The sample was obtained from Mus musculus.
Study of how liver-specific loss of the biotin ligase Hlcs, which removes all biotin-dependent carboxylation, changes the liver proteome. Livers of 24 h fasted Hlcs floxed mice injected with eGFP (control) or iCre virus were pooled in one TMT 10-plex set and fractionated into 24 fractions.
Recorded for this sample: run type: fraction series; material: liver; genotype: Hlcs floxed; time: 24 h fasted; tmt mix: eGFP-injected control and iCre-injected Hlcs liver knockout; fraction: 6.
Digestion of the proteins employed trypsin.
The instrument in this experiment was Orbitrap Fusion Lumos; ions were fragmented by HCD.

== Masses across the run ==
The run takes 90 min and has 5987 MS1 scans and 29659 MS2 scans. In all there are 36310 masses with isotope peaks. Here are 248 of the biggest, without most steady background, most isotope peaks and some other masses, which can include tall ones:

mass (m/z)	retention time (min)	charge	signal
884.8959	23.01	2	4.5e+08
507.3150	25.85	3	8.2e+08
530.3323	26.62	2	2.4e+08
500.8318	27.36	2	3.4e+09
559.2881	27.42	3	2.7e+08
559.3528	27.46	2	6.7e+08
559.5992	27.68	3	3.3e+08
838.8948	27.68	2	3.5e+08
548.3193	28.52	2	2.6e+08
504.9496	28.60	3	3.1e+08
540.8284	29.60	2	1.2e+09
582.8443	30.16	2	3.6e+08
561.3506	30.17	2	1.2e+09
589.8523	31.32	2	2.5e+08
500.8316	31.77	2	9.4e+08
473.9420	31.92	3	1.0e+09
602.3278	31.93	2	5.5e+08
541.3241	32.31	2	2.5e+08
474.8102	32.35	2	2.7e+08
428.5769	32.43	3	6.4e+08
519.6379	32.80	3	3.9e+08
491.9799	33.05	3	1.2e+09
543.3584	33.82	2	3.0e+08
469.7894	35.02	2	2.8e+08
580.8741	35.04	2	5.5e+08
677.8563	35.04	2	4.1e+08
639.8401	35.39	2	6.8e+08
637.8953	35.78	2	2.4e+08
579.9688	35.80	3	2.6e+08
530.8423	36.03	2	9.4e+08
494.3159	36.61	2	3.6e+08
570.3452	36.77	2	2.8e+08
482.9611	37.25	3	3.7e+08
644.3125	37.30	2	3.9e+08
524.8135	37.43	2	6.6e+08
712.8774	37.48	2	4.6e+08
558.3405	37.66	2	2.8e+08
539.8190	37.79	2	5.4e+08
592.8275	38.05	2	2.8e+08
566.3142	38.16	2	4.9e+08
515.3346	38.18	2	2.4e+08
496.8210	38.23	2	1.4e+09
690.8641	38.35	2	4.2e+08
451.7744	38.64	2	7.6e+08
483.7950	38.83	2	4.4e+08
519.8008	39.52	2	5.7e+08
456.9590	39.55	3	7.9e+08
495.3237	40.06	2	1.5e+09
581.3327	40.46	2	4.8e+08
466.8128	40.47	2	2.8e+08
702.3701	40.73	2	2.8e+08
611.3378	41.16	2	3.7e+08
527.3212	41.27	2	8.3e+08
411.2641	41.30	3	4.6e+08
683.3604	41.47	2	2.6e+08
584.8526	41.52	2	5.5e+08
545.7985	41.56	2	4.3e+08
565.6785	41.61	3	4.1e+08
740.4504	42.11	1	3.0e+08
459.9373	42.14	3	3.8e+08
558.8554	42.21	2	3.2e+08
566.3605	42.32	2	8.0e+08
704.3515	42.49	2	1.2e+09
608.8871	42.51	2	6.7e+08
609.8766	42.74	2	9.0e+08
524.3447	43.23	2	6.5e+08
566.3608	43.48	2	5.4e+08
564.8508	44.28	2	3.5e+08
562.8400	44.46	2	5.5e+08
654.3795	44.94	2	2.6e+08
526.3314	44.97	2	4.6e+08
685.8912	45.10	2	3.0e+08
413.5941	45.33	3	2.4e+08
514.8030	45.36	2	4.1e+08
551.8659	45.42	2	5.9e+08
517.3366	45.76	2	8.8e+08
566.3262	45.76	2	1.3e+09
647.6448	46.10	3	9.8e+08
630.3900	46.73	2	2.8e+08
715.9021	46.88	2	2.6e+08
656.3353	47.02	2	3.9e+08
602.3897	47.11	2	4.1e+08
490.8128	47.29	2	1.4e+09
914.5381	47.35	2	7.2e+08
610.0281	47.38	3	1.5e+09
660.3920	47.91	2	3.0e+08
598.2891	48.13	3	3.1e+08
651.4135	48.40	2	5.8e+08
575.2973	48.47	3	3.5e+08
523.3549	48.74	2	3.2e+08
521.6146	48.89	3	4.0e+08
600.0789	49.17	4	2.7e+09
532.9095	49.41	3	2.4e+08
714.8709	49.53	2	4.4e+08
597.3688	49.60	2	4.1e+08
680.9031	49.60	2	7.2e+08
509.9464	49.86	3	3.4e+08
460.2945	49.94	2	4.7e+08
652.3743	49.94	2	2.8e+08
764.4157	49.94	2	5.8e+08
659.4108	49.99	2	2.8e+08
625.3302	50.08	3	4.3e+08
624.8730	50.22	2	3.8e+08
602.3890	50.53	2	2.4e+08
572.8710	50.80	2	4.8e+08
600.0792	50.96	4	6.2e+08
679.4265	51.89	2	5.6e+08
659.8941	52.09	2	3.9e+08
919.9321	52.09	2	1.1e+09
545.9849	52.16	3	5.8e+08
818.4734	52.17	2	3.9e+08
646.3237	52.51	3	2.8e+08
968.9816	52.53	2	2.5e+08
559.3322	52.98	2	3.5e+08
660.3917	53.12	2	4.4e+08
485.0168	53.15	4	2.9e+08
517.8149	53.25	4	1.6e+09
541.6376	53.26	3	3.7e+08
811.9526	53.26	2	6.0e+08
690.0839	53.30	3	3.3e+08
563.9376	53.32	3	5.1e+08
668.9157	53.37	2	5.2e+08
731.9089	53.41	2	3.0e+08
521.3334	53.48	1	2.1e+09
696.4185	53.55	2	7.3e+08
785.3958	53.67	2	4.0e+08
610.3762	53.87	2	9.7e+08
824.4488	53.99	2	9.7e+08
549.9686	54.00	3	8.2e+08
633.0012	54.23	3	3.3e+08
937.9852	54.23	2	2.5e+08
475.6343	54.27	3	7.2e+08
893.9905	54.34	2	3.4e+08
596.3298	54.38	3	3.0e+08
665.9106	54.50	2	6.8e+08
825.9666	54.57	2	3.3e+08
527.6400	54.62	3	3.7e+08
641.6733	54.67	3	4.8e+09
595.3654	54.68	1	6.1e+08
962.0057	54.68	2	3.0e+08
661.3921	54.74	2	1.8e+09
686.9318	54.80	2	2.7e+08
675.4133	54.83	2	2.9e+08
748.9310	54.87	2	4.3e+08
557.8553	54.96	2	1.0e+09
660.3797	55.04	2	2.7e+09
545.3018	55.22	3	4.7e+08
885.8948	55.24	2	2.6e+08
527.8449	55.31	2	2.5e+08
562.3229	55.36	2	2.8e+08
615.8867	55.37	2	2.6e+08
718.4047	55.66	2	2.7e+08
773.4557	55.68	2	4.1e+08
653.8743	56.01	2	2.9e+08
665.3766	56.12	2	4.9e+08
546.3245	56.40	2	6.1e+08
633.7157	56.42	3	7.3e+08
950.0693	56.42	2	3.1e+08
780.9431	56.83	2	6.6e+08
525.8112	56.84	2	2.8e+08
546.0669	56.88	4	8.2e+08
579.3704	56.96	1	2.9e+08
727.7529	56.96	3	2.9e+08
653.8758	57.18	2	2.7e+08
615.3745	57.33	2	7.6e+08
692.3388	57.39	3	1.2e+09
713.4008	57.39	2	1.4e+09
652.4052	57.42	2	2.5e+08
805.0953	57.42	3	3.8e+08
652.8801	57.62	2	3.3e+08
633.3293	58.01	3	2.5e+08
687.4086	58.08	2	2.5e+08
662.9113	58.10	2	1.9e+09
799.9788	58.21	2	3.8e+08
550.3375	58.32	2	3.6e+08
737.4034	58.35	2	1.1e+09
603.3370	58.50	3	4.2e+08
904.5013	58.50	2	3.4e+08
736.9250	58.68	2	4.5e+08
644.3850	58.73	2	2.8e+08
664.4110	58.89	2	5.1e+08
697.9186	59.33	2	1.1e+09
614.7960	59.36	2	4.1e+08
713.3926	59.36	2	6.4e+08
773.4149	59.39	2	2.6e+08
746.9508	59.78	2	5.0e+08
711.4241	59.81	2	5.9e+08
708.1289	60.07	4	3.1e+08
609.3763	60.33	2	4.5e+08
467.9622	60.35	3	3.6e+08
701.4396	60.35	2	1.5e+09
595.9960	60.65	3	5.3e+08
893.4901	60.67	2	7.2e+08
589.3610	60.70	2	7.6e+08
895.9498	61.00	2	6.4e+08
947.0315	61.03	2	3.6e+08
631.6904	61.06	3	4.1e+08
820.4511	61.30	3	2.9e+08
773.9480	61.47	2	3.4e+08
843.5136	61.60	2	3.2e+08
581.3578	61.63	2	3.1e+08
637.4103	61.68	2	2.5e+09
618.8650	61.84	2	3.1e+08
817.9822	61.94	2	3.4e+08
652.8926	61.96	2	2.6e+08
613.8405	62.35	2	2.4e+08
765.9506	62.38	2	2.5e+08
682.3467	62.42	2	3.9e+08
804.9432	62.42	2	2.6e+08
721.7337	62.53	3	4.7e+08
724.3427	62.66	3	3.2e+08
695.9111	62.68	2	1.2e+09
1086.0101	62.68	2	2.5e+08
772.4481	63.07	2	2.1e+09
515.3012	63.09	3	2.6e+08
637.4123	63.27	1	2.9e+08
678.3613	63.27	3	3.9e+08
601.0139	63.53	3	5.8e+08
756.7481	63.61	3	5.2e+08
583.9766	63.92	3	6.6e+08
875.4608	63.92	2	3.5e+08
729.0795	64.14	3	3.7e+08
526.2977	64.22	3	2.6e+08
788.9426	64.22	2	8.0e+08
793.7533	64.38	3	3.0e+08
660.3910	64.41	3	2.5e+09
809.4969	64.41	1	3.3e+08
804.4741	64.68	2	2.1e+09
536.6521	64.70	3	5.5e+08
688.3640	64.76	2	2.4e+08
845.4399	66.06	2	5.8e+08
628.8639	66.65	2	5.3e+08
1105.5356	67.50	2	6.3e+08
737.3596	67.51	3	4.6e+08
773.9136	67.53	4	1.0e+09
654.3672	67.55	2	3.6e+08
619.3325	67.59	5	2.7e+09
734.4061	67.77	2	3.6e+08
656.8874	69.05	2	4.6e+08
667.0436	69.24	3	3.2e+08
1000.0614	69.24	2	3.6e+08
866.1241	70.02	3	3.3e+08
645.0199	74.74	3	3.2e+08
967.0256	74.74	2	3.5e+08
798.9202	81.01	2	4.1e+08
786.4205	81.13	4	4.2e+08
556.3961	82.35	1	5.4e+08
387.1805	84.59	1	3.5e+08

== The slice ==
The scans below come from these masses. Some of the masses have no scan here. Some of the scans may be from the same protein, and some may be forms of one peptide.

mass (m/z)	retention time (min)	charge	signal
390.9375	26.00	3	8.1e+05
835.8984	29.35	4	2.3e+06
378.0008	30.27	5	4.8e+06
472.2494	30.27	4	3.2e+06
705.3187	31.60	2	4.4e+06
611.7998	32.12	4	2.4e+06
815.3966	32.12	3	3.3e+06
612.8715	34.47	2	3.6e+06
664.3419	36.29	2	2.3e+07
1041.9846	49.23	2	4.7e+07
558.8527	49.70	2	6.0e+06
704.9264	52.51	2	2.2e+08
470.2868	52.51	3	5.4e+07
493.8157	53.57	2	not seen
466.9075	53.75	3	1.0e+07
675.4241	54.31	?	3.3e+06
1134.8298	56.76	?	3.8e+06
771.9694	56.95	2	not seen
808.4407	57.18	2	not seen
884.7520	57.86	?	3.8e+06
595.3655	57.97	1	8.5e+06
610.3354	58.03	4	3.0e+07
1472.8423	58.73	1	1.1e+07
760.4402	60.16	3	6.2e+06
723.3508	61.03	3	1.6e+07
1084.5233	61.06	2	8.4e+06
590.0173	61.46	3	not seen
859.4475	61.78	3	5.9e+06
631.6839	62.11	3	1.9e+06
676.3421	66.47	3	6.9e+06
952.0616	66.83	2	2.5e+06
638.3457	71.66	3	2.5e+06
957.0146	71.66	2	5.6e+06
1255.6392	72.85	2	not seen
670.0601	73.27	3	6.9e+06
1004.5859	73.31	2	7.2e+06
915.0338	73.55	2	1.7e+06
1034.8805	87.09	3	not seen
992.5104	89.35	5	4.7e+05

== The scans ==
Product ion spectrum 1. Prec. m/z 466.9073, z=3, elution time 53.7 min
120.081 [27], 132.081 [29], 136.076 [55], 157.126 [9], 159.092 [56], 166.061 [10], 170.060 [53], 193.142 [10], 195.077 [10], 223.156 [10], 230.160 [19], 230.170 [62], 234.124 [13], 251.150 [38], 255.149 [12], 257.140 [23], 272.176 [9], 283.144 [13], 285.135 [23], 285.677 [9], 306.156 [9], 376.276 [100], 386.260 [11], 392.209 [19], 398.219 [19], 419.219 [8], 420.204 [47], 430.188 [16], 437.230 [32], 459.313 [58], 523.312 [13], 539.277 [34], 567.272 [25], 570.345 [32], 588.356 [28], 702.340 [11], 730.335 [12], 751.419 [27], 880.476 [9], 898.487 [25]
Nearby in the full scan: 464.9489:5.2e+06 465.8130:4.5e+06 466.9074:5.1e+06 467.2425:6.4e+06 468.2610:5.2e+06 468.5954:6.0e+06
Ion assignments: 120.081: F immonium, 136.076: Y immonium, 159.092: W immonium, 230.170: cleaved tag, 272.176: a2, 376.276: y1, 398.219: internal LHF, 419.219: b3-H2O, 437.230: b3, 459.313: y2-CH4SO, 523.312: y2, 588.356: y3-CH4SO, 751.419: y4-CH4SO, 898.487: y5-CH4SO
Best candidate: WLHFYEM(ox)K(tmt)
How sure: low
Protein: Ester hydrolase C11orf54 homolog (Q91V76), if the peptide is right

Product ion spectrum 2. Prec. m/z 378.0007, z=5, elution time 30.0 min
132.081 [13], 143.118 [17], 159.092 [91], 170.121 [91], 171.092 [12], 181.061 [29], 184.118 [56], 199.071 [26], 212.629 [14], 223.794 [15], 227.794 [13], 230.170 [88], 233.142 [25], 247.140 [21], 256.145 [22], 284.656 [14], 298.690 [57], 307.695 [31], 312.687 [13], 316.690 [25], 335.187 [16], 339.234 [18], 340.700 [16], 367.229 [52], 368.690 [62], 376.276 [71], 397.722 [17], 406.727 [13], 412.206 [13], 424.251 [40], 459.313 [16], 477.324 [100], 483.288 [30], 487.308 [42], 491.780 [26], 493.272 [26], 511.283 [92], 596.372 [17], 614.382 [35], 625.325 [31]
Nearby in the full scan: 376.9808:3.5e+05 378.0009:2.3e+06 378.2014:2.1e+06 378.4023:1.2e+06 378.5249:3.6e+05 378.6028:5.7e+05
Ion assignments: 159.092: W immonium, 184.118: b1²⁺, 212.629: b2²⁺, 230.170: cleaved tag, 247.140: b3-H2O²⁺, 256.145: b3²⁺, 298.690: y3-H2O²⁺, 307.695: y3²⁺, 339.234: a1, 367.229: b1, 368.690: b5-H2O²⁺, 376.276: y1, 412.206: b6-H2O²⁺, 424.251: b2, 459.313: y2-H2O, 477.324: y2, 483.288: a3, 493.272: b3-H2O, 511.283: b3, 596.372: y3-H2O, 614.382: y3
Best candidate: (tmt)-HGSWGSGLNM(ox)HTK(tmt)
How sure: high
Alternatives: (tmt)-HGSW(ox)GSGLNMHTK(tmt) (very low)
Protein: S-methylmethionine--homocysteine S-methyltransferase BHMT2 (Bhmt2, Q91WS4)

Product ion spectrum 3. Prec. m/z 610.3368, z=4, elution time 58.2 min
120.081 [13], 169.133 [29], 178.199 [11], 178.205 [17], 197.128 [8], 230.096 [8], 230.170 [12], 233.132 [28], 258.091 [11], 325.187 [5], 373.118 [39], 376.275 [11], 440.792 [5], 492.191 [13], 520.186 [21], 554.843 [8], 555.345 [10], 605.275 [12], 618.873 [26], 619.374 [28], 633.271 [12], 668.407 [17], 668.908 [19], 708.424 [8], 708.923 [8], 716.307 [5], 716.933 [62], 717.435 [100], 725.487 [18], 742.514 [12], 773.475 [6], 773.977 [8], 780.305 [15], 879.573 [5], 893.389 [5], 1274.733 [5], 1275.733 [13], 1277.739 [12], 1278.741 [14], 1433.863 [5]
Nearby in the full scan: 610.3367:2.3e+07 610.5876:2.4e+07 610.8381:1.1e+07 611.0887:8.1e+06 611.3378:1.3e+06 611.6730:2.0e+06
Ion assignments: 120.081: F immonium, 197.128: b2-CH4SO, 230.170: cleaved tag, 233.132: a2, 325.187: internal PVQ, 373.118: internal PC(cam)D, 376.275: y1, 520.186: internal PC(cam)DF, 554.843: y7²⁺, 555.345: y7²⁺ M+1, 618.873: y8²⁺, 619.374: y8²⁺ M+1, 633.271: internal PC(cam)DFL, 668.407: y9²⁺, 668.908: y9²⁺ M+1, 708.424: y10-NH3²⁺, 708.923: y10-NH3²⁺ M+1, 716.307: b6-CH4SO, 716.933: y10²⁺, 717.435: y10²⁺ M+1, 725.487: y4-NH3, 742.514: y4, 773.475: y11²⁺, 773.977: y11²⁺ M+1, 780.305: b6, 879.573: y5, 893.389: b7
Best candidate: M(ox)IPC(cam)DFLIPVQTQHPIRK(tmt)
How sure: high
Alternatives: MIP(ox)C(cam)DFLIPVQTQHPIRK(tmt) (very low)
Protein: Glucose-6-phosphate isomerase (Gpi, P06745)

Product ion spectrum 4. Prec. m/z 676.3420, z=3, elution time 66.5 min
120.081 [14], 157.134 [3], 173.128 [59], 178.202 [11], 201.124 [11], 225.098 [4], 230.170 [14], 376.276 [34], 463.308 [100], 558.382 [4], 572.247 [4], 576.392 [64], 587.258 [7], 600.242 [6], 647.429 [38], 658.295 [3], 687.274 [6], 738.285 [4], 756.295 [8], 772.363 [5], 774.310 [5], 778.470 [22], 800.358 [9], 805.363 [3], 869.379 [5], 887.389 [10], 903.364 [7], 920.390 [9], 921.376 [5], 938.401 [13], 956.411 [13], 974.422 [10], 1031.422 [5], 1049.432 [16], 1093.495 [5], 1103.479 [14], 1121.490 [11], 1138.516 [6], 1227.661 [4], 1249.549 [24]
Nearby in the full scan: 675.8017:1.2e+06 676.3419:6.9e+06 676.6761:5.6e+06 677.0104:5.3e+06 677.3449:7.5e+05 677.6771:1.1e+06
Ion assignments: 120.081: F immonium, 173.128: a2, 201.124: b2, 225.098: internal HS, 230.170: cleaved tag, 376.276: y1, 463.308: y2, 558.382: y3-H2O, 576.392: y3, 647.429: y4, 772.363: a7, 778.470: y5, 800.358: b7, 869.379: b8-H2O, 887.389: b8, 956.411: b9-H2O, 974.422: b9, 1093.495: a10, 1103.479: b10-H2O, 1121.490: b10, 1227.661: y9, 1249.549: b11
Best candidate: SIEDFAHSSFQMALSK(tmt)
How sure: very high
Protein: Isocitrate dehydrogenase [NADP] cytoplasmic (Idh1, O88844)

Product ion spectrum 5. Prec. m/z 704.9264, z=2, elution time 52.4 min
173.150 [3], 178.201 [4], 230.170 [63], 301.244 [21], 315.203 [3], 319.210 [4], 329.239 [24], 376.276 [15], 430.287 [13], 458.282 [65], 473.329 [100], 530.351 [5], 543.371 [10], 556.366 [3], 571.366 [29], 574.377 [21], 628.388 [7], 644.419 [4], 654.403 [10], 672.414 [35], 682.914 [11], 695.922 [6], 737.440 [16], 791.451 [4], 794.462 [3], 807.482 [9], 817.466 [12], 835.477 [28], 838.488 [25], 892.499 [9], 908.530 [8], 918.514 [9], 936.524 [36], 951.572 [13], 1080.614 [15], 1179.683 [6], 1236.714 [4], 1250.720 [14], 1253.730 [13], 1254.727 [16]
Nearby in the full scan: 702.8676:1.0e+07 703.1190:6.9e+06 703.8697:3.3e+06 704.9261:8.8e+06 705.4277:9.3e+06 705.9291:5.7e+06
Ion assignments: 230.170: cleaved tag, 301.244: a1, 329.239: b1, 376.276: y1, 430.287: a2, 458.282: b2, 473.329: y2, 543.371: a3, 556.366: y3-H2O, 571.366: b3, 574.377: y3, 644.419: a4, 654.403: b4-H2O, 672.414: b4, 695.922: prec-H2O²⁺, 737.440: y4, 807.482: a5, 817.466: b5-H2O, 835.477: b5, 838.488: y5, 908.530: a6, 918.514: b6-H2O, 936.524: b6, 951.572: y6, 1080.614: y7
Best candidate: (tmt)-VEITYTPK(tmt)
How sure: very high
Protein: Isocitrate dehydrogenase [NADP] cytoplasmic (Idh1, O88844)

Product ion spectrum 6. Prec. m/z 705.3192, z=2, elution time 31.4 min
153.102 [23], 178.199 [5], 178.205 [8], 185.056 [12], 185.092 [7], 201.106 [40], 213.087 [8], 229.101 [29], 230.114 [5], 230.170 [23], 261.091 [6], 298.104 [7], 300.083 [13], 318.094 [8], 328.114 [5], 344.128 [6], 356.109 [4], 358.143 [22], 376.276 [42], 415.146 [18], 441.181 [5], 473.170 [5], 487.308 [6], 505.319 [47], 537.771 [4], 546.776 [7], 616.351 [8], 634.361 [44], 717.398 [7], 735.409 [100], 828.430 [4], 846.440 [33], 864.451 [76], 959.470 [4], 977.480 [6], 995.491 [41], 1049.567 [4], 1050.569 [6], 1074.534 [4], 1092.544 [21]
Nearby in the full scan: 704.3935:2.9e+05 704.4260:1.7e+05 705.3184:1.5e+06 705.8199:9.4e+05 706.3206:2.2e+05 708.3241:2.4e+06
Ion assignments: 185.056: b2-H2O, 185.092: internal DP-CO, 201.106: internal PM-CO, 213.087: internal DP, 229.101: internal PM, 230.170: cleaved tag, 261.091: internal ME, 300.083: b3-H2O, 318.094: b3, 344.128: internal DPM, 358.143: internal PME, 376.276: y1, 415.146: b4, 473.170: internal DPME, 487.308: y2-H2O, 505.319: y2, 537.771: y7-H2O²⁺, 546.776: y7²⁺, 616.351: y3-H2O, 634.361: y3, 717.398: y4-H2O, 735.409: y4, 846.440: y5-H2O, 864.451: y5, 977.480: y6-H2O, 995.491: y6, 1074.534: y7-H2O, 1092.544: y7
Best candidate: DSDPMETEEK(tmt)
How sure: very high
Protein: 26S proteasome non-ATPase regulatory subunit 1 (Psmd1, Q3TXS7)

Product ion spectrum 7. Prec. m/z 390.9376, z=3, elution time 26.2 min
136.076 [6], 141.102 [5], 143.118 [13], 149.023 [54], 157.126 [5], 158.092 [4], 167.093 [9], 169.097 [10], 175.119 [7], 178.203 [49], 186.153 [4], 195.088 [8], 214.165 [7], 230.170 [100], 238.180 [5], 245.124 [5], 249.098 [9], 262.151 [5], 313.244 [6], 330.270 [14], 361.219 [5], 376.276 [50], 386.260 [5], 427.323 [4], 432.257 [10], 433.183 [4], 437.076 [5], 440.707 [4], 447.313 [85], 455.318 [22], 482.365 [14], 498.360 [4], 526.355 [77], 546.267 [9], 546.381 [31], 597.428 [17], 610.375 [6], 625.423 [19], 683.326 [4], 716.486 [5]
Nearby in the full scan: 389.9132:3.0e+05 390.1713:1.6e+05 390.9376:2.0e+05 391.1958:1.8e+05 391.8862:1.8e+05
Ion assignments: 141.102: internal PA-CO, 169.097: internal PA, 230.170: cleaved tag, 330.270: a1, 376.276: y1, 427.323: a2, 447.313: y2, 455.318: b2, 498.360: a3, 526.355: b3, 546.381: y3, 597.428: a4, 625.423: b4, 716.486: y5
Best candidate: K(tmt)PAVVAK(tmt)
How sure: high
Protein: Elongation factor 1-beta (Eef1b, O70251)

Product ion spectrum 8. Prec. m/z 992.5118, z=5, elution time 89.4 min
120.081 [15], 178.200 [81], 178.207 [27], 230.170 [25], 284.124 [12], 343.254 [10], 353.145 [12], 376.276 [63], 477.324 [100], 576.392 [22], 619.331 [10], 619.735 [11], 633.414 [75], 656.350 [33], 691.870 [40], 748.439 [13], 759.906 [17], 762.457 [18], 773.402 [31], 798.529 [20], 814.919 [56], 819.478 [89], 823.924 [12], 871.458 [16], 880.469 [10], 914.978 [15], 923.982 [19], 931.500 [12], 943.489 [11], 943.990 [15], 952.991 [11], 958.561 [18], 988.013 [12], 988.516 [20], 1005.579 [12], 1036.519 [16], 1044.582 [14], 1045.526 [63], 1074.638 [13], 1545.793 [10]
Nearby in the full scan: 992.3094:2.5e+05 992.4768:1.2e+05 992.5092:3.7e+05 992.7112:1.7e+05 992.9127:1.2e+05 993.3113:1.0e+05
Ion assignments: nothing assigned
Best candidate: unassigned

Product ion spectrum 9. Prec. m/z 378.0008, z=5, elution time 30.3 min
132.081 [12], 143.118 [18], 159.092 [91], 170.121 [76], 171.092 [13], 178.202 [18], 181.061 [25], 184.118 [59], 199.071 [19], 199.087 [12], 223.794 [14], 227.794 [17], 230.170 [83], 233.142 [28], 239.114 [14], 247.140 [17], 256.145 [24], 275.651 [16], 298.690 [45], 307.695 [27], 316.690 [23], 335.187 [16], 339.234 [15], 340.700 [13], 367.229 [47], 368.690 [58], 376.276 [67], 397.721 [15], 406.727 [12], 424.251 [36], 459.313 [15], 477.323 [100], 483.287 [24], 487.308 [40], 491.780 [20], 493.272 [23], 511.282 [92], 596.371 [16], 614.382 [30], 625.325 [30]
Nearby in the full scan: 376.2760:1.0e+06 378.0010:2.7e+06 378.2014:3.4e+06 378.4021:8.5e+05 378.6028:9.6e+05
Same precursor as scan 2 and at about the same time. The peaks in common include scan 2's b1²⁺, b2, b3, b3²⁺, y1, y2, y3 and y3²⁺.
Ion assignments: 159.092: W immonium, 184.118: b1²⁺, 230.170: cleaved tag, 239.114: internal HT, 247.140: b3-H2O²⁺, 256.145: b3²⁺, 298.690: y3-H2O²⁺, 307.695: y3²⁺, 339.234: a1, 367.229: b1, 368.690: b5-H2O²⁺, 376.276: y1, 424.251: b2, 459.313: y2-H2O, 477.323: y2, 483.287: a3, 493.272: b3-H2O, 511.282: b3, 596.371: y3-H2O, 614.382: y3
Best candidate: (tmt)-HGSWGSGLNM(ox)HTK(tmt)
How sure: high
Protein: S-methylmethionine--homocysteine S-methyltransferase BHMT2 (Bhmt2, Q91WS4)

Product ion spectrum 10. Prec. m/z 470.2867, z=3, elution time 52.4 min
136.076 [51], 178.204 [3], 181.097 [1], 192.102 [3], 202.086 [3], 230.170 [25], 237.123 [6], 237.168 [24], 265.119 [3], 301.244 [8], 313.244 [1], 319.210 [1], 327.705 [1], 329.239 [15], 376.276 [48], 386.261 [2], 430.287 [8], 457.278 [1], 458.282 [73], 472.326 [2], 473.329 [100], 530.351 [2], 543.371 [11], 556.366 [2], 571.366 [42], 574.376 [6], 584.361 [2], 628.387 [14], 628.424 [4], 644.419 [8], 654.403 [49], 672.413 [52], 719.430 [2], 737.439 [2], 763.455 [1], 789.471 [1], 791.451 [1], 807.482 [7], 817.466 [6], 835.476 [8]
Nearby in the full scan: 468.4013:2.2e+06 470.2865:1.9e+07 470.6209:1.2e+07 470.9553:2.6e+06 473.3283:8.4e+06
Same neutral mass as scan 5, in a different charge state and at about the same time. Recurring here: scan 5's b2, b3, b4, b5, y1, y2, y3 and y4.
Ion assignments: 136.076: Y immonium, 230.170: cleaved tag, 237.123: internal TY-CO, 237.168: y2²⁺, 265.119: internal TY, 301.244: a1, 329.239: b1, 376.276: y1, 430.287: a2, 458.282: b2, 473.329: y2, 543.371: a3, 556.366: y3-H2O, 571.366: b3, 574.376: y3, 644.419: a4, 654.403: b4-H2O, 672.413: b4, 719.430: y4-H2O, 737.439: y4, 807.482: a5, 817.466: b5-H2O, 835.476: b5
Best candidate: (tmt)-VEITYTPK(tmt)
How sure: very high
Protein: Isocitrate dehydrogenase [NADP] cytoplasmic (Idh1, O88844)

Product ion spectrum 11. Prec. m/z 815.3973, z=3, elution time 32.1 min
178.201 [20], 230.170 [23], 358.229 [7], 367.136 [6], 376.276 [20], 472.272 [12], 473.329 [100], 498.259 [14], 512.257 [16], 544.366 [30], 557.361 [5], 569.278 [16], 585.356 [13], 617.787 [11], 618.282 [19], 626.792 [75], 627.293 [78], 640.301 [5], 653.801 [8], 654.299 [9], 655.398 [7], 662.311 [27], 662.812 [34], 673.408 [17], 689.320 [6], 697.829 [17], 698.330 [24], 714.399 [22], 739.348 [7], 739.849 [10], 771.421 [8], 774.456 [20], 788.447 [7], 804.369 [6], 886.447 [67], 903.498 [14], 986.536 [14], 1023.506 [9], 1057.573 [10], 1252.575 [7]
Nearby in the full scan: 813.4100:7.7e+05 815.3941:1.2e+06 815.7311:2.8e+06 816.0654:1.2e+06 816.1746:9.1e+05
Ion assignments: 230.170: cleaved tag, 358.229: b1, 367.136: internal DHN, 376.276: y1, 472.272: b2, 473.329: y2, 512.257: b7²⁺, 544.366: y3, 557.361: a3, 569.278: b8²⁺, 585.356: b3, 617.787: b9-H2O²⁺, 618.282: b9-NH3²⁺, 626.792: b9²⁺, 627.293: b9²⁺ M+1, 653.801: b10-NH3²⁺, 654.299: b10-NH3²⁺ M+1, 655.398: y4-H2O, 662.311: b10²⁺, 662.812: b10²⁺ M+1, 673.408: y4, 689.320: b11-NH3²⁺, 697.829: b11²⁺, 698.330: b11²⁺ M+1, 714.399: b4, 771.421: b5, 774.456: y5, 886.447: b6, 903.498: y6, 986.536: y7-CH4SO, 1023.506: b7, 1057.573: y8-CH4SO, 1252.575: b9
Best candidate: (tmt)-QNLEGDHNDAAM(ox)ETEAPK(tmt)
How sure: very high
Protein: Heat shock 70 kDa protein 4L (Hspa4l, P48722)

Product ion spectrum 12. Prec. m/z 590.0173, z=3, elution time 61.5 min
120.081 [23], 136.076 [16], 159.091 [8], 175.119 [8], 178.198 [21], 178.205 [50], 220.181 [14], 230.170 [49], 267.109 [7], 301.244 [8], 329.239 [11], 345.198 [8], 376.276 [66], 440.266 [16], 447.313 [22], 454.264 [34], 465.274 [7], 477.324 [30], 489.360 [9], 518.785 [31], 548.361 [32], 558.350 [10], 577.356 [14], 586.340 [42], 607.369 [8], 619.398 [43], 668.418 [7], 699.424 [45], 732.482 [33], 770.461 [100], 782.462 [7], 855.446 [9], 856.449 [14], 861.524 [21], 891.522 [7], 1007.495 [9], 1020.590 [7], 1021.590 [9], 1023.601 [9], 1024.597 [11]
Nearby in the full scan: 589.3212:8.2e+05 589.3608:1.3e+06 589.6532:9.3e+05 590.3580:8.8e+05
Ion assignments: 230.170: cleaved tag, 267.109: internal HE, 301.244: a1, 329.239: b1, 376.276: y1, 440.266: b2-NH3, 447.313: y2, 454.264: b6²⁺, 518.785: b7²⁺, 548.361: y3, 558.350: a3, 586.340: b3, 619.398: y4, 699.424: b4, 732.482: y5, 770.461: b5, 861.524: y6
Best candidate: (tmt)-VQELAHELATAK(tmt)
How sure: very high
Protein: Peroxisomal membrane protein PEX14 (Pex14, Q9R0A0)

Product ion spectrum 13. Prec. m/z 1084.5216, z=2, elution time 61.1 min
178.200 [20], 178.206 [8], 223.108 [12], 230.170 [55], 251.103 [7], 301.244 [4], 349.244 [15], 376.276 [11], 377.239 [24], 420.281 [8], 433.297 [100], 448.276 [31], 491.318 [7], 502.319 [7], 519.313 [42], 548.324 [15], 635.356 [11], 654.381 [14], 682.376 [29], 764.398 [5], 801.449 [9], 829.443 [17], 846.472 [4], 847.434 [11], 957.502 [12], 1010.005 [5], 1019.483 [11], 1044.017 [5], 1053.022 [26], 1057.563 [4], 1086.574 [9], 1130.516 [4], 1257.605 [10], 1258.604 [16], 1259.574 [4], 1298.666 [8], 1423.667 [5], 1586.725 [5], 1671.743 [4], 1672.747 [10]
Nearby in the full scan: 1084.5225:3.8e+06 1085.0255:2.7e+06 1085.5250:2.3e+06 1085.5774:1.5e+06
Ion assignments: 230.170: cleaved tag, 349.244: a1, 376.276: y1, 377.239: b1, 420.281: a2, 433.297: y2, 448.276: b2, 491.318: a3, 519.313: b3, 548.324: y3, 635.356: y4, 654.381: a4, 682.376: b4, 764.398: y5, 801.449: a5, 829.443: b5, 847.434: y6-CH4SO, 957.502: b6, 1019.483: y8-CH4SO, 1257.605: b9, 1671.743: b13-CH4SO
Best candidate: (tmt)-FAAYFQQGDM(ox)ESN(deam)GK(tmt)
How sure: very high
Protein: Glucose-6-phosphate isomerase (Gpi, P06745)

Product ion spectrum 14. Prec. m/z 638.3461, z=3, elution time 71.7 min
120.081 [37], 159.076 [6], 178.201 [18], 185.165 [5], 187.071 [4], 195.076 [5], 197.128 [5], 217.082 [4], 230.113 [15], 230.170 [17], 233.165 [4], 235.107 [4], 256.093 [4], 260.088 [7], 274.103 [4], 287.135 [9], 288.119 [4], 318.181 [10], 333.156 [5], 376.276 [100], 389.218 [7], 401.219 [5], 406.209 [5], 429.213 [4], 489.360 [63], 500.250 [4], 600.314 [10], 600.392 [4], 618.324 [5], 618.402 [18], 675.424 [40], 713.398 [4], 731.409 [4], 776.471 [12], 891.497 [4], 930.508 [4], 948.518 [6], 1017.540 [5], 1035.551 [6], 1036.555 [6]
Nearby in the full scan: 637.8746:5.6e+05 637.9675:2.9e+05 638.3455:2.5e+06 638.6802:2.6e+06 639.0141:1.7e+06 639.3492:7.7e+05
Ion assignments: 120.081: F immonium, 159.076: internal TG, 187.071: internal GE, 217.082: internal DT, 230.113: b2, 230.170: cleaved tag, 235.107: internal FS, 256.093: internal GDT-H2O, 260.088: internal SGD, 274.103: internal GDT, 287.135: b3, 288.119: internal TGE, 318.181: internal GFL, 333.156: internal QGF, 376.276: y1, 389.218: internal GFLA, 489.360: y2, 600.314: b6-H2O, 600.392: y3-H2O, 618.324: b6, 618.402: y3, 675.424: y4, 713.398: b7-H2O, 731.409: b7, 776.471: y5, 891.497: y6, 930.508: y7-H2O, 948.518: y7, 1017.540: y8-H2O, 1035.551: y8, 1036.555: y8 M+1
Best candidate: TQGFLALFSGDTGEIK(tmt)
How sure: very high
Protein: RuvB-like 2 (Ruvbl2, Q9WTM5)

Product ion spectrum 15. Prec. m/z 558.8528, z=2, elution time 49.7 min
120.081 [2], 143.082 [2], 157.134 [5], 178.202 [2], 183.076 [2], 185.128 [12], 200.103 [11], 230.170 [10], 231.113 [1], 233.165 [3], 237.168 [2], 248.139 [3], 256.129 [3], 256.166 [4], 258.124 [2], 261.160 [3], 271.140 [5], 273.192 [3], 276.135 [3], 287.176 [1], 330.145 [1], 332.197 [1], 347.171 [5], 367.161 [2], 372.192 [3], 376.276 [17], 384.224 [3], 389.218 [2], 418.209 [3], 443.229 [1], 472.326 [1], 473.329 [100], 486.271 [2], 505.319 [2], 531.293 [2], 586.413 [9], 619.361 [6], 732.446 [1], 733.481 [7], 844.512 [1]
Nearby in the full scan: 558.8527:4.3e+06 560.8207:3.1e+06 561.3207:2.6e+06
Ion assignments: 120.081: F immonium, 143.082: internal AA, 157.134: a2, 185.128: b2, 200.103: internal AQ, 230.170: cleaved tag, 233.165: internal FI-CO, 248.139: internal QF-CO, 256.166: b3, 261.160: internal FI, 271.140: internal AAQ, 276.135: internal QF, 347.171: internal AQF, 376.276: y1, 384.224: b4, 389.218: internal QFI, 418.209: internal AAQF, 473.329: y2, 486.271: internal QFIP, 531.293: b5, 586.413: y3, 733.481: y4, 844.512: y5-NH3
Best candidate: LAAQFIPK(tmt)
How sure: very high
Protein: Apoptosis inhibitor 5 (Api5, O35841)

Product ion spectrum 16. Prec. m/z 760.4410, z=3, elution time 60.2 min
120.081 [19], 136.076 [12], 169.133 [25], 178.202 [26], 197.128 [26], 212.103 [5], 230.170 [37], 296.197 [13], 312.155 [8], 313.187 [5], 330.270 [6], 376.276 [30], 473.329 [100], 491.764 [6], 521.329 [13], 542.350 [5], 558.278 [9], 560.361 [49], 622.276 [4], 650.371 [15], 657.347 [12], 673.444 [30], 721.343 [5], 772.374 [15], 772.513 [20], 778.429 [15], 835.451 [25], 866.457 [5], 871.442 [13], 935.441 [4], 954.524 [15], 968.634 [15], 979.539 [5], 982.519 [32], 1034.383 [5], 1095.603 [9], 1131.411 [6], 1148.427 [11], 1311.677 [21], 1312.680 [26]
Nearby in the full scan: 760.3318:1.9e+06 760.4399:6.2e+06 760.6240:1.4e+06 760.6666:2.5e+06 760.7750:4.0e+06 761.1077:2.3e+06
Ion assignments: 120.081: F immonium, 136.076: Y immonium, 169.133: internal PV-CO, 197.128: internal PV, 230.170: cleaved tag, 296.197: internal PVV, 312.155: internal DPV, 330.270: a1, 376.276: y1, 473.329: y2, 491.764: b6²⁺, 521.329: b2, 542.350: y3-H2O, 560.361: y3, 650.371: b3, 673.444: y4, 772.513: y5, 778.429: b4, 835.451: b5, 954.524: a6, 968.634: y7, 982.519: b6, 1095.603: b7, 1311.677: b9, 1312.680: b9 M+1
Best candidate: K(tmt)YEQGFITDPVVLSPK(tmt)
How sure: very high
Protein: Inosine-5'-monophosphate dehydrogenase 2 (Impdh2, P24547)

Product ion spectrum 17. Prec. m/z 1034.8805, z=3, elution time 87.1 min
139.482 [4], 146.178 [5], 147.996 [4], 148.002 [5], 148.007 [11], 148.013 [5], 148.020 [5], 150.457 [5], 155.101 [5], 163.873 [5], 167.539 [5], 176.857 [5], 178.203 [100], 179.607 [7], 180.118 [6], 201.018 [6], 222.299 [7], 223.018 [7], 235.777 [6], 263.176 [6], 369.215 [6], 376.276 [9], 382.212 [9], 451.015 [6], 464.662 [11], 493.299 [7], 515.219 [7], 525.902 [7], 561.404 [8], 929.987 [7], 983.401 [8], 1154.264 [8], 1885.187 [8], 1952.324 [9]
Ion assignments: nothing assigned
Best candidate: no reliable match

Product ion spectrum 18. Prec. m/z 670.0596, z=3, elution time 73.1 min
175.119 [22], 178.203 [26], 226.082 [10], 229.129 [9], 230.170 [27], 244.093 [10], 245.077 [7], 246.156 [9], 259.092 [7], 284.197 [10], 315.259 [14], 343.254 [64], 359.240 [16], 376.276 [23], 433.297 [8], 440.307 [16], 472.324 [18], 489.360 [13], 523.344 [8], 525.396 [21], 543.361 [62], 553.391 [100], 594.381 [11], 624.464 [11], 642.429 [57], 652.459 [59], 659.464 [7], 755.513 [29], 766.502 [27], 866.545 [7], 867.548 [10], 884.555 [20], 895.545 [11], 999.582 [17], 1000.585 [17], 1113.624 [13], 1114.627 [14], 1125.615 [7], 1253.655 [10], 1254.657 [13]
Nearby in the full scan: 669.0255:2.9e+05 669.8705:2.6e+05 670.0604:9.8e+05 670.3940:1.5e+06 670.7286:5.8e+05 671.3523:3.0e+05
Ion assignments: 175.119: y1, 226.082: internal NE-H2O, 229.129: y2-NH3, 230.170: cleaved tag, 244.093: internal NE, 245.077: internal DE, 246.156: y2, 284.197: internal LVA, 315.259: a1, 343.254: b1, 359.240: y3, 440.307: b2, 472.324: y4, 525.396: a3, 543.361: y5, 553.391: b3, 624.464: a4, 642.429: y6, 652.459: b4, 755.513: y7, 766.502: b5, 866.545: y8-H2O, 867.548: a6, 884.555: y8, 895.545: b6, 999.582: y9, 1000.585: y9 M+1, 1113.624: y10, 1114.627: y10 M+1, 1253.655: b9, 1254.657: b9 M+1
Best candidate: (tmt)-LPIVNENDELVAIIAR
How sure: very high
Protein: Inosine-5'-monophosphate dehydrogenase 2 (Impdh2, P24547)

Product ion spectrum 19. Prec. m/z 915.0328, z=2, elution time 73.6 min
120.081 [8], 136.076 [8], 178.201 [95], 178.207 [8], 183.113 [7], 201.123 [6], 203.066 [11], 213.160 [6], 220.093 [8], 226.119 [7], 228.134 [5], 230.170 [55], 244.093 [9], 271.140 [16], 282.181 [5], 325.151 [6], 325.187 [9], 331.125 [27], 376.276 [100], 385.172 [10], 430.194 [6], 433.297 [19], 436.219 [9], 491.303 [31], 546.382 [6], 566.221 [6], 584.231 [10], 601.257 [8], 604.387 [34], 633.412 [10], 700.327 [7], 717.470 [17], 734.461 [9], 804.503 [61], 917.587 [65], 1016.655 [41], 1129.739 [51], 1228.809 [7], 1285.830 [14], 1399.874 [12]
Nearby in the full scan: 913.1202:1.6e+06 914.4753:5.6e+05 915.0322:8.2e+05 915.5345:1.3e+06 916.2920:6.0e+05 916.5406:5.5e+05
Ion assignments: 183.113: internal LS-H2O, 201.123: internal LS, 203.066: b2, 213.160: internal VL, 228.134: internal QV, 230.170: cleaved tag, 244.093: internal DQ, 271.140: internal VNG, 331.125: b3, 376.276: y1, 430.194: b4, 491.303: y2, 584.231: b6-NH3, 601.257: b6, 604.387: y3, 700.327: b7, 717.470: y4, 804.503: y5, 917.587: y6, 1016.655: y7, 1129.739: y8, 1228.809: y9, 1285.830: y10, 1399.874: y11
Best candidate: SDQVNGVLVLSLLDK(tmt)
How sure: very high
Protein: Caveolae-associated protein 1 (Cavin1, O54724)

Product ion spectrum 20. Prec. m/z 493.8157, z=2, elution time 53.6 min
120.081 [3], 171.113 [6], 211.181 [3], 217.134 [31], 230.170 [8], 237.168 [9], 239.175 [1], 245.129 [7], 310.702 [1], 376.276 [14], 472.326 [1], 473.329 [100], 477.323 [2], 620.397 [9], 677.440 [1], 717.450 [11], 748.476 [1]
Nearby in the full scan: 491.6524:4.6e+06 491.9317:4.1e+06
Ion assignments: 120.081: F immonium, 171.113: b2, 217.134: internal PF-CO, 230.170: cleaved tag, 245.129: internal PF, 376.276: y1, 473.329: y2, 620.397: y3, 717.450: y4
Best candidate: IGVPFPK(tmt)
How sure: very high
Protein: MOB kinase activator 1A (Mob1a, Q921Y0) (or a close relative)

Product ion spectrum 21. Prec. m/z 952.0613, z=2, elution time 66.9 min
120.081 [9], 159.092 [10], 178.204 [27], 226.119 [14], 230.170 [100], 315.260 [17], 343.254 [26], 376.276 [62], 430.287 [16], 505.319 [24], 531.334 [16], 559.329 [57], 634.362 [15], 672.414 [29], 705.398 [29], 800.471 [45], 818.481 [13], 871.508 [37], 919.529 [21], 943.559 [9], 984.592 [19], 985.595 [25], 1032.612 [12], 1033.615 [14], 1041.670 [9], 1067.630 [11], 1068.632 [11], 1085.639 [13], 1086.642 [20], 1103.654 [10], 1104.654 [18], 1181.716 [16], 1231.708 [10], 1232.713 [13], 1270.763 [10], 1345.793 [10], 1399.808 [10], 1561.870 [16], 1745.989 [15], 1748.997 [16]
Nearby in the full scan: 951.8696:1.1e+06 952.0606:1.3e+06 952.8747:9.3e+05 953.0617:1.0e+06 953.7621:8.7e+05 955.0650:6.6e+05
Ion assignments: 230.170: cleaved tag, 315.260: a1, 343.254: b1, 376.276: y1, 430.287: b2, 505.319: y2, 531.334: a3, 559.329: b3, 634.362: y3, 672.414: b4, 705.398: y4, 800.471: b5, 818.481: y5, 871.508: b6, 919.529: y6, 984.592: b7, 1032.612: y7, 1033.615: y7 M+1, 1067.630: b8-H2O, 1068.632: b8-H2O M+1, 1085.639: b8, 1103.654: y8, 1231.708: y9, 1232.713: y9 M+1
Best candidate: (tmt)-LSEIQALTLAEEK(tmt)
How sure: very high
Protein: Protein arginine methyltransferase NDUFAF7, mitochondrial (Ndufaf7, Q9CWG8)

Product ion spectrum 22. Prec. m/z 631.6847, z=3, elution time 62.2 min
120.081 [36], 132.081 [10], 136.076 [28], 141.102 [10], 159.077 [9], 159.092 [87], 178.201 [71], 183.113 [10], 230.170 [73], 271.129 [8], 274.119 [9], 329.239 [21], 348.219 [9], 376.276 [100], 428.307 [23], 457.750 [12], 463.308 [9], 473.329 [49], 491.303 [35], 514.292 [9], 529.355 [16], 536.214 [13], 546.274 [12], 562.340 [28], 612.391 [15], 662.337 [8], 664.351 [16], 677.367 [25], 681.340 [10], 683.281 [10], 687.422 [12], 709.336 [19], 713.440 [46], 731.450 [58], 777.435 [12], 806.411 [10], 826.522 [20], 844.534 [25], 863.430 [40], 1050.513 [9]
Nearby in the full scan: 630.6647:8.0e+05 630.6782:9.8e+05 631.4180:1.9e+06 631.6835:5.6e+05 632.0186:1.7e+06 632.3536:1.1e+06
Ion assignments: 159.092: W immonium, 230.170: cleaved tag, 329.239: b1, 376.276: y1, 428.307: b2, 491.303: y2, 529.355: b3, 562.340: y3, 612.391: b4-H2O, 677.367: y4, 713.440: b5-H2O, 731.450: b5, 806.411: y5, 826.522: b6-H2O, 844.534: b6, 863.430: y6
Best candidate: (tmt)-VVTTTLWGEDADK(tmt)
How sure: very high
Protein: Replication protein A 70 kDa DNA-binding subunit (Rpa1, Q8VEE4)

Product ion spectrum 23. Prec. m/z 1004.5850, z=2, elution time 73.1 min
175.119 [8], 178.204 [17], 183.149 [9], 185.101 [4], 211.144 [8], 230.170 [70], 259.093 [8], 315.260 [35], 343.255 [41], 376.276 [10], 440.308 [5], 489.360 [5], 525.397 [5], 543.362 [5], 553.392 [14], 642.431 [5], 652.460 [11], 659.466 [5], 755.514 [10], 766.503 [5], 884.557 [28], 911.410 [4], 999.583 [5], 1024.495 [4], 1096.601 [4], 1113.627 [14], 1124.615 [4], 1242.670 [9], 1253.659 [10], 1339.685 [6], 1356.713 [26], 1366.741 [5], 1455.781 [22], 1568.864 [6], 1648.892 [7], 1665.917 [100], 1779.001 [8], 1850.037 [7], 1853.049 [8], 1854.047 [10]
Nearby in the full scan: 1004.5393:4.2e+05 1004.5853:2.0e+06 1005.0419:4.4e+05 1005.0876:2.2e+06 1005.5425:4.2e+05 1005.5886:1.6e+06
The same neutral mass as scan 18, in a different charge state and at about the same time. The peaks in common include that scan's b9, y1, y5, y6, y7, y8, y9 and y10.
Ion assignments: 175.119: y1, 183.149: internal PI-CO, 211.144: internal PI, 230.170: cleaved tag, 315.260: a1, 343.255: b1, 440.308: b2, 525.397: a3, 543.362: y5, 553.392: b3, 642.431: y6, 652.460: b4, 755.514: y7, 766.503: b5, 884.557: y8, 999.583: y9, 1096.601: y10-NH3, 1113.627: y10, 1124.615: b8, 1242.670: y11, 1253.659: b9, 1339.685: y12-NH3, 1356.713: y12, 1366.741: b10, 1455.781: y13, 1568.864: y14, 1648.892: y15-NH3, 1665.917: y15
Best candidate: (tmt)-LPIVNENDELVAIIAR
How sure: very high
Protein: Inosine-5'-monophosphate dehydrogenase 2 (Impdh2, P24547)

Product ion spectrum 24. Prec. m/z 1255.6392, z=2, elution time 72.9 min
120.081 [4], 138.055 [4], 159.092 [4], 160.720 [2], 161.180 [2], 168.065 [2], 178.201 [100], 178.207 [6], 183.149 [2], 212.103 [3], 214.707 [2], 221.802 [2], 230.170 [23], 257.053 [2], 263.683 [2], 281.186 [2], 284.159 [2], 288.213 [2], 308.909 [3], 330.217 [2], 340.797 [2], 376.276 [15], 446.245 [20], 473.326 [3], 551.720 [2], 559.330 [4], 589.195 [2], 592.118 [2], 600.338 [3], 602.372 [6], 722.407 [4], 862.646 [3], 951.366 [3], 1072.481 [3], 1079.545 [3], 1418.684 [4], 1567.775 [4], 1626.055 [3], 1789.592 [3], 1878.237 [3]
Ion assignments: 159.092: W immonium, 230.170: cleaved tag, 376.276: y1, 446.245: b2, 559.330: b3, 722.407: y4, 1418.684: b11, 1567.775: y13
Best candidate: (tmt)-TDLPTWSAAMDAGLESMQK(tmt)
How sure: high
Protein: Triokinase/FMN cyclase (Tkfc, Q8VC30)

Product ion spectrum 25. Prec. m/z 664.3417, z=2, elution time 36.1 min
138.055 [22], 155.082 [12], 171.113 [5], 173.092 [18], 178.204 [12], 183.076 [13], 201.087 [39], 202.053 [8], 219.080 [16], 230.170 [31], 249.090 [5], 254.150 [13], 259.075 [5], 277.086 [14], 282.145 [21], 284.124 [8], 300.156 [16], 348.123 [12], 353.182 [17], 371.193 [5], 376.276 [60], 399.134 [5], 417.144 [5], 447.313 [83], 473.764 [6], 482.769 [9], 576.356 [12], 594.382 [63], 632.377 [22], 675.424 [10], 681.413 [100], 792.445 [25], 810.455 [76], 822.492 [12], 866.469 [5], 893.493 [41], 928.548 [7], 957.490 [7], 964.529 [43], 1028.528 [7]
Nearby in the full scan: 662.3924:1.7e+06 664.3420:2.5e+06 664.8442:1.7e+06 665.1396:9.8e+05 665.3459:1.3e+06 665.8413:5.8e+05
Ion assignments: 171.113: internal AV, 173.092: a2, 183.076: b2-H2O, 201.087: b2, 219.080: internal AM(ox), 230.170: cleaved tag, 249.090: internal M(ox)E-CO, 259.075: internal M(ox)E-H2O, 277.086: internal M(ox)E, 282.145: b3-H2O, 300.156: b3, 348.123: internal AM(ox)E, 353.182: b4-H2O, 371.193: b4, 376.276: y1, 447.313: y2, 594.382: y3, 681.413: y4, 792.445: y5-H2O, 810.455: y5, 893.493: y6-CH4SO, 957.490: y6, 964.529: y7-CH4SO, 1028.528: y7
Best candidate: EAVAM(ox)ESFAK(tmt)
How sure: very high
Protein: T-complex protein 1 subunit beta (Cct2, P80314)

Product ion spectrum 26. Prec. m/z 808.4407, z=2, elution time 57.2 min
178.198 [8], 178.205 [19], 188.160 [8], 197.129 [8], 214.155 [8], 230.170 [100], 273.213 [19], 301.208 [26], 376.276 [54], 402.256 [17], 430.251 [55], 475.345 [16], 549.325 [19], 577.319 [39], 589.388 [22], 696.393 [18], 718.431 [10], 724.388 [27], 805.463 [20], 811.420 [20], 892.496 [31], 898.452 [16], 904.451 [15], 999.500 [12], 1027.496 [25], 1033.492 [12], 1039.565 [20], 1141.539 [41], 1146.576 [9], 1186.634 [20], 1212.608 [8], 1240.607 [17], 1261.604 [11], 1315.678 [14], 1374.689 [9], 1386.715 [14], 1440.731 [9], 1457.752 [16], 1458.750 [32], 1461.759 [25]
Ion assignments: 230.170: cleaved tag, 273.213: a1, 301.208: b1, 376.276: y1, 402.256: a2, 430.251: b2, 475.345: y2, 549.325: a3, 577.319: b3, 589.388: y3, 696.393: a4, 718.431: y4, 724.388: b4, 805.463: y5, 811.420: b5, 892.496: y6, 898.452: b6, 999.500: a7, 1027.496: b7, 1039.565: y7, 1141.539: b8, 1186.634: y8, 1212.608: a9, 1240.607: b9, 1315.678: y9
Best candidate: (tmt)-AEFFSSENVK(tmt)
How sure: very high
Protein: C1GALT1-specific chaperone 1 (C1galt1c1, Q9JMG2)

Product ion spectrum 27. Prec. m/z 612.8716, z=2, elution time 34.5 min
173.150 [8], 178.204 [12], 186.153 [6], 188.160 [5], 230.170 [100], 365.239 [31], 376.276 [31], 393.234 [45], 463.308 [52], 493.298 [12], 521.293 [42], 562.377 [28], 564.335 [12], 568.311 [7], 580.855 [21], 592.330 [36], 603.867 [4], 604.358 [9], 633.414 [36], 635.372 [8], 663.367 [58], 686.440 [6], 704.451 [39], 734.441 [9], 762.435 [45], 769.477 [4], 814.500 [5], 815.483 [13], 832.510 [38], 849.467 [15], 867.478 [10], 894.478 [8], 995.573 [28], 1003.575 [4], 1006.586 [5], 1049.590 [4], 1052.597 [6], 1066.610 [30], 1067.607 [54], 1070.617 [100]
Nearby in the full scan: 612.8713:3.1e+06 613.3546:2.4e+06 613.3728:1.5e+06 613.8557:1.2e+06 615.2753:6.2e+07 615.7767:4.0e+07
Ion assignments: 230.170: cleaved tag, 365.239: a1, 376.276: y1, 393.234: b1, 463.308: y2, 493.298: a2, 521.293: b2, 562.377: y3, 564.335: a3, 592.330: b3, 603.867: prec-H2O²⁺, 604.358: prec-NH3²⁺, 633.414: y4, 635.372: a4, 663.367: b4, 686.440: y5-H2O, 704.451: y5, 734.441: a5, 762.435: b5, 814.500: y6-H2O, 815.483: y6-NH3, 832.510: y6, 849.467: b6
Best candidate: (tmt)-YQAAVSK(tmt)
How sure: very high
Protein: LIM domain and actin-binding protein 1 (Lima1, Q9ERG0)

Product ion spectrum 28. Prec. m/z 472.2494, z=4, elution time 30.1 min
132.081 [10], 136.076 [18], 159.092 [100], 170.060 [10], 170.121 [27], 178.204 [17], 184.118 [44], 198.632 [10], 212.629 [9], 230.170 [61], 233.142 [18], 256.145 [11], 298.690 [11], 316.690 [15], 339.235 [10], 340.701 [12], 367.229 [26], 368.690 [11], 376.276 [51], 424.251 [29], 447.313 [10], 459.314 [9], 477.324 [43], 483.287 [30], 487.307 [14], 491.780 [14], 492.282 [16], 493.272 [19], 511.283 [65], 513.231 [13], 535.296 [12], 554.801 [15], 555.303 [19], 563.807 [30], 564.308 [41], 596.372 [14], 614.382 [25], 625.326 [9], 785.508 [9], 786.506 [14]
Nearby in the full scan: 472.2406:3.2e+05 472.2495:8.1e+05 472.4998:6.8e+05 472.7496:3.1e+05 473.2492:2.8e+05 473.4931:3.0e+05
The same neutral mass as scan 9, at another charge and at about the same time. Recurring here: that scan's b1, b1²⁺, b2, b3, b3²⁺, y1, y2 and y3.
Ion assignments: 159.092: W immonium, 184.118: b1²⁺, 212.629: b2²⁺, 230.170: cleaved tag, 256.145: b3²⁺, 298.690: y3-H2O²⁺, 339.235: a1, 367.229: b1, 368.690: b5-H2O²⁺, 376.276: y1, 424.251: b2, 459.314: y2-H2O, 477.324: y2, 483.287: a3, 493.272: b3-H2O, 511.283: b3, 596.372: y3-H2O, 614.382: y3
Best candidate: (tmt)-HGSWGSGLNM(ox)HTK(tmt)
How sure: high
Alternatives: (tmt)-HGSW(ox)GSGLNMHTK(tmt) (very low)
Protein: S-methylmethionine--homocysteine S-methyltransferase BHMT2 (Bhmt2, Q91WS4)

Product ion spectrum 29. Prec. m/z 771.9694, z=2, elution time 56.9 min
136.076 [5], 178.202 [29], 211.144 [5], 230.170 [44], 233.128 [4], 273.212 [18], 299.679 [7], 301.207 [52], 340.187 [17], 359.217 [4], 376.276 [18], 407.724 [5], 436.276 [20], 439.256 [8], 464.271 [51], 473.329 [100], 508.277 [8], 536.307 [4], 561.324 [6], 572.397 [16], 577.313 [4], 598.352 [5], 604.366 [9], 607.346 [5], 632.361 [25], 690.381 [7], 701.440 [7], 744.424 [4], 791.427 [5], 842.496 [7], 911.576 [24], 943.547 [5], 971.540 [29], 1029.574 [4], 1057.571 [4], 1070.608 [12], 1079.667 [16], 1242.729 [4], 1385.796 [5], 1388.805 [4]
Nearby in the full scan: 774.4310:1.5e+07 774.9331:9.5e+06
Ion assignments: 136.076: Y immonium, 211.144: internal PL, 230.170: cleaved tag, 273.212: a1, 301.207: b1, 340.187: internal PLE, 376.276: y1, 436.276: a2, 439.256: internal PLEV, 464.271: b2, 473.329: y2, 508.277: internal PAPLE, 536.307: internal PLEVP, 561.324: b3, 572.397: y3, 604.366: a4, 607.346: internal PAPLEV, 632.361: b4, 701.440: y4, 842.496: b6, 911.576: y6, 943.547: a7, 971.540: b7, 1070.608: b8, 1079.667: y8, 1242.729: y9
Best candidate: (tmt)-AYPAPLEVPK(tmt)
How sure: very high
Protein: 26S proteasome non-ATPase regulatory subunit 1 (Psmd1, Q3TXS7)

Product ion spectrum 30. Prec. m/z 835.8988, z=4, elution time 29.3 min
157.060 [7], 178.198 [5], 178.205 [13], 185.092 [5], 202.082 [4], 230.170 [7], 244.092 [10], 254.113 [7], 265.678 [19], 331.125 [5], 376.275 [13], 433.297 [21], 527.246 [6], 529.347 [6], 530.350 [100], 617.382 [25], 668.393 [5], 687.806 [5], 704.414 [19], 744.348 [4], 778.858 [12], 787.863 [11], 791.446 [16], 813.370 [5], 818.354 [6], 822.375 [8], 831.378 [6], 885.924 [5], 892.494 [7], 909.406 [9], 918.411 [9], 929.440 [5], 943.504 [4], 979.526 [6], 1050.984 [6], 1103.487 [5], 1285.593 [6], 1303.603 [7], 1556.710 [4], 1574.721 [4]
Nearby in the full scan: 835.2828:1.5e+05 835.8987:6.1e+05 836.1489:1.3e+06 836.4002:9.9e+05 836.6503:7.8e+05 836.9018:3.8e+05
Ion assignments: 157.060: b2-H2O, 185.092: internal SP, 202.082: internal SN, 230.170: cleaved tag, 244.092: b3-H2O, 265.678: y3²⁺, 331.125: internal SNE, 376.275: y1, 433.297: y2, 527.246: internal PVSNE, 530.350: y3, 617.382: y4, 704.414: y5, 791.446: y6, 818.354: b17²⁺, 892.494: y7, 909.406: b19-H2O²⁺, 918.411: b19²⁺, 979.526: y8, 1050.984: b22-H2O²⁺
Best candidate: SSSPSSPAAVNHHSSSDISPVSNESTSSSPGK(tmt)
How sure: high
Protein: Peroxisomal membrane protein PEX14 (Pex14, Q9R0A0)

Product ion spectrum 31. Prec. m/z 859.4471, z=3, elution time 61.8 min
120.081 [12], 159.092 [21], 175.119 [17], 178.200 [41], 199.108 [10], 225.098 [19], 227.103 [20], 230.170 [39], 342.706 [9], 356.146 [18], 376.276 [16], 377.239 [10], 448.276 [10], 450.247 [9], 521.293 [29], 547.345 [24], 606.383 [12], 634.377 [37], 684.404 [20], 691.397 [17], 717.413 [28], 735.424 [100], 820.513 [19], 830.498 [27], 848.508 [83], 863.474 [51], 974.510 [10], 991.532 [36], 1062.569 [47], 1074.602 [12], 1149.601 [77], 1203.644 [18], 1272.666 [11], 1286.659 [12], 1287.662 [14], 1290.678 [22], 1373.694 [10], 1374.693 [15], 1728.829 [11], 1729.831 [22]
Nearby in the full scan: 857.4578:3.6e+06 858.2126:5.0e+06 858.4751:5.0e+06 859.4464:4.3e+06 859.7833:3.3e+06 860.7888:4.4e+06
Ion assignments: 120.081: F immonium, 175.119: y1, 199.108: internal PE-CO, 225.098: internal SH, 227.103: internal PE, 230.170: cleaved tag, 356.146: internal PEE, 377.239: b1, 450.247: y3, 521.293: b3, 606.383: a4, 634.377: b4, 717.413: b5-H2O, 735.424: b5, 820.513: a6, 830.498: b6-H2O, 848.508: b6, 863.474: y8, 974.510: y9-NH3, 991.532: y9, 1062.569: y10, 1074.602: b8, 1149.601: y11, 1203.644: b9, 1272.666: b10-H2O, 1286.659: y12, 1287.662: y12 M+1, 1290.678: b10, 1373.694: y13, 1374.693: y13 M+1, 1728.829: y16
Best candidate: (tmt)-FGSLTLPEESHSAQGASVVFQR
How sure: low
Alternatives: (tmt)-FGSLTLPEESHSAQGSAVVFQR (very low)
Protein: Regulator of microtubule dynamics protein 2 (Rmdn2, Q8BSE0), if the peptide is right

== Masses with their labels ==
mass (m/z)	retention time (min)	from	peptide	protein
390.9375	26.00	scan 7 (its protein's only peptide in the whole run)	K(tmt)PAVVAK(tmt)	Eef1b (rests on one peptide)
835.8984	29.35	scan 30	SSSPSSPAAVNHHSSSDISPVSNESTSSSPGK(tmt)	Pex14
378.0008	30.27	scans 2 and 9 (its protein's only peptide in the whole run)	(tmt)-HGSWGSGLNM(ox)HTK(tmt)	Bhmt2 (rests on one peptide)
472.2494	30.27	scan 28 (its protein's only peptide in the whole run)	(tmt)-HGSWGSGLNM(ox)HTK(tmt) (site uncertain)	Bhmt2 (rests on one peptide)
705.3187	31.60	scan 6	DSDPMETEEK(tmt)	Psmd1
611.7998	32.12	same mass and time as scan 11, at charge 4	(tmt)-QNLEGDHNDAAM(ox)ETEAPK(tmt)	Hspa4l
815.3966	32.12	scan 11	(tmt)-QNLEGDHNDAAM(ox)ETEAPK(tmt)	Hspa4l
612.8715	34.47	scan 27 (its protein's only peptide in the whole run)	(tmt)-YQAAVSK(tmt)	Lima1 (rests on one peptide)
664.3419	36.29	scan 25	EAVAM(ox)ESFAK(tmt)	Cct2
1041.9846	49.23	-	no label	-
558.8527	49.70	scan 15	LAAQFIPK(tmt)	Api5
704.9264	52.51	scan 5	(tmt)-VEITYTPK(tmt)	Idh1
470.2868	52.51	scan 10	(tmt)-VEITYTPK(tmt)	Idh1
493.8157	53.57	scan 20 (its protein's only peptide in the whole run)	IGVPFPK(tmt)	Mob1a (or a close relative) (rests on one peptide)
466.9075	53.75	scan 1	WLHFYEM(ox)K(tmt) (uncertain)	Ester hydrolase C11orf54 homolog (Q91V76), if the peptide is right
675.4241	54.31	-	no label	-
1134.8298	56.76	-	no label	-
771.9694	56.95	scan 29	(tmt)-AYPAPLEVPK(tmt)	Psmd1
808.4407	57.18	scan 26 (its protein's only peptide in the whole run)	(tmt)-AEFFSSENVK(tmt)	C1galt1c1 (rests on one peptide)
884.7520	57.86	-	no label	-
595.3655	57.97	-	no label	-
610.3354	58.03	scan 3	M(ox)IPC(cam)DFLIPVQTQHPIRK(tmt) (site uncertain)	Gpi
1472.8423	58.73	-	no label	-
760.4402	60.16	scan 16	K(tmt)YEQGFITDPVVLSPK(tmt)	Impdh2
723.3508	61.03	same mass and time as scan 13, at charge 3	(tmt)-FAAYFQQGDM(ox)ESN(deam)GK(tmt)	Gpi
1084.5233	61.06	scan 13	(tmt)-FAAYFQQGDM(ox)ESN(deam)GK(tmt)	Gpi
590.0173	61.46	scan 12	(tmt)-VQELAHELATAK(tmt)	Pex14
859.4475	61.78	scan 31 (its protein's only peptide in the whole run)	(tmt)-FGSLTLPEESHSAQGASVVFQR (uncertain)	Rmdn2, if the peptide is right (rests on one peptide)
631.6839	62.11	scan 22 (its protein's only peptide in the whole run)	(tmt)-VVTTTLWGEDADK(tmt)	Rpa1 (rests on one peptide)
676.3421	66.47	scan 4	SIEDFAHSSFQMALSK(tmt)	Idh1
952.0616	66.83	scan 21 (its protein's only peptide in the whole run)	(tmt)-LSEIQALTLAEEK(tmt)	Ndufaf7 (rests on one peptide)
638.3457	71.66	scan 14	TQGFLALFSGDTGEIK(tmt)	Ruvbl2
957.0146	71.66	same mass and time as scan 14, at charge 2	TQGFLALFSGDTGEIK(tmt)	Ruvbl2
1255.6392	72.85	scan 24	(tmt)-TDLPTWSAAMDAGLESMQK(tmt)	Tkfc
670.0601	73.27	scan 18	(tmt)-LPIVNENDELVAIIAR	Impdh2
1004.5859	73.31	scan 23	(tmt)-LPIVNENDELVAIIAR	Impdh2
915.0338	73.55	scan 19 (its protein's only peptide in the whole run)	SDQVNGVLVLSLLDK(tmt)	Cavin1 (rests on one peptide)
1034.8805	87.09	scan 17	no label	-
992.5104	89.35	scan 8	no label	-

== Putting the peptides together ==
- Scans 3 and 13: 2 peptides of Glucose-6-phosphate isomerase (Gpi, P06745). These scans cover residues 348-362 and 401-418 of its 558 residues.
- Scans 4, 5 and 10: 2 peptides of Isocitrate dehydrogenase [NADP] cytoplasmic (Idh1, O88844). These scans cover residues 152-159 and 188-203 of its 414 residues.
- Scans 6 and 29: 2 peptides of 26S proteasome non-ATPase regulatory subunit 1 (Psmd1, Q3TXS7). These scans cover residues 293-302 and 812-821 of its 953 residues.
- Scans 12 and 30: 2 peptides of Peroxisomal membrane protein PEX14 (Pex14, Q9R0A0). These scans cover residues 184-195 and 247-278 of its 376 residues.
- Scans 16, 18 and 23: 2 peptides of Inosine-5'-monophosphate dehydrogenase 2 (Impdh2, P24547). These scans cover residues 109-124 and 209-224 of its 514 residues.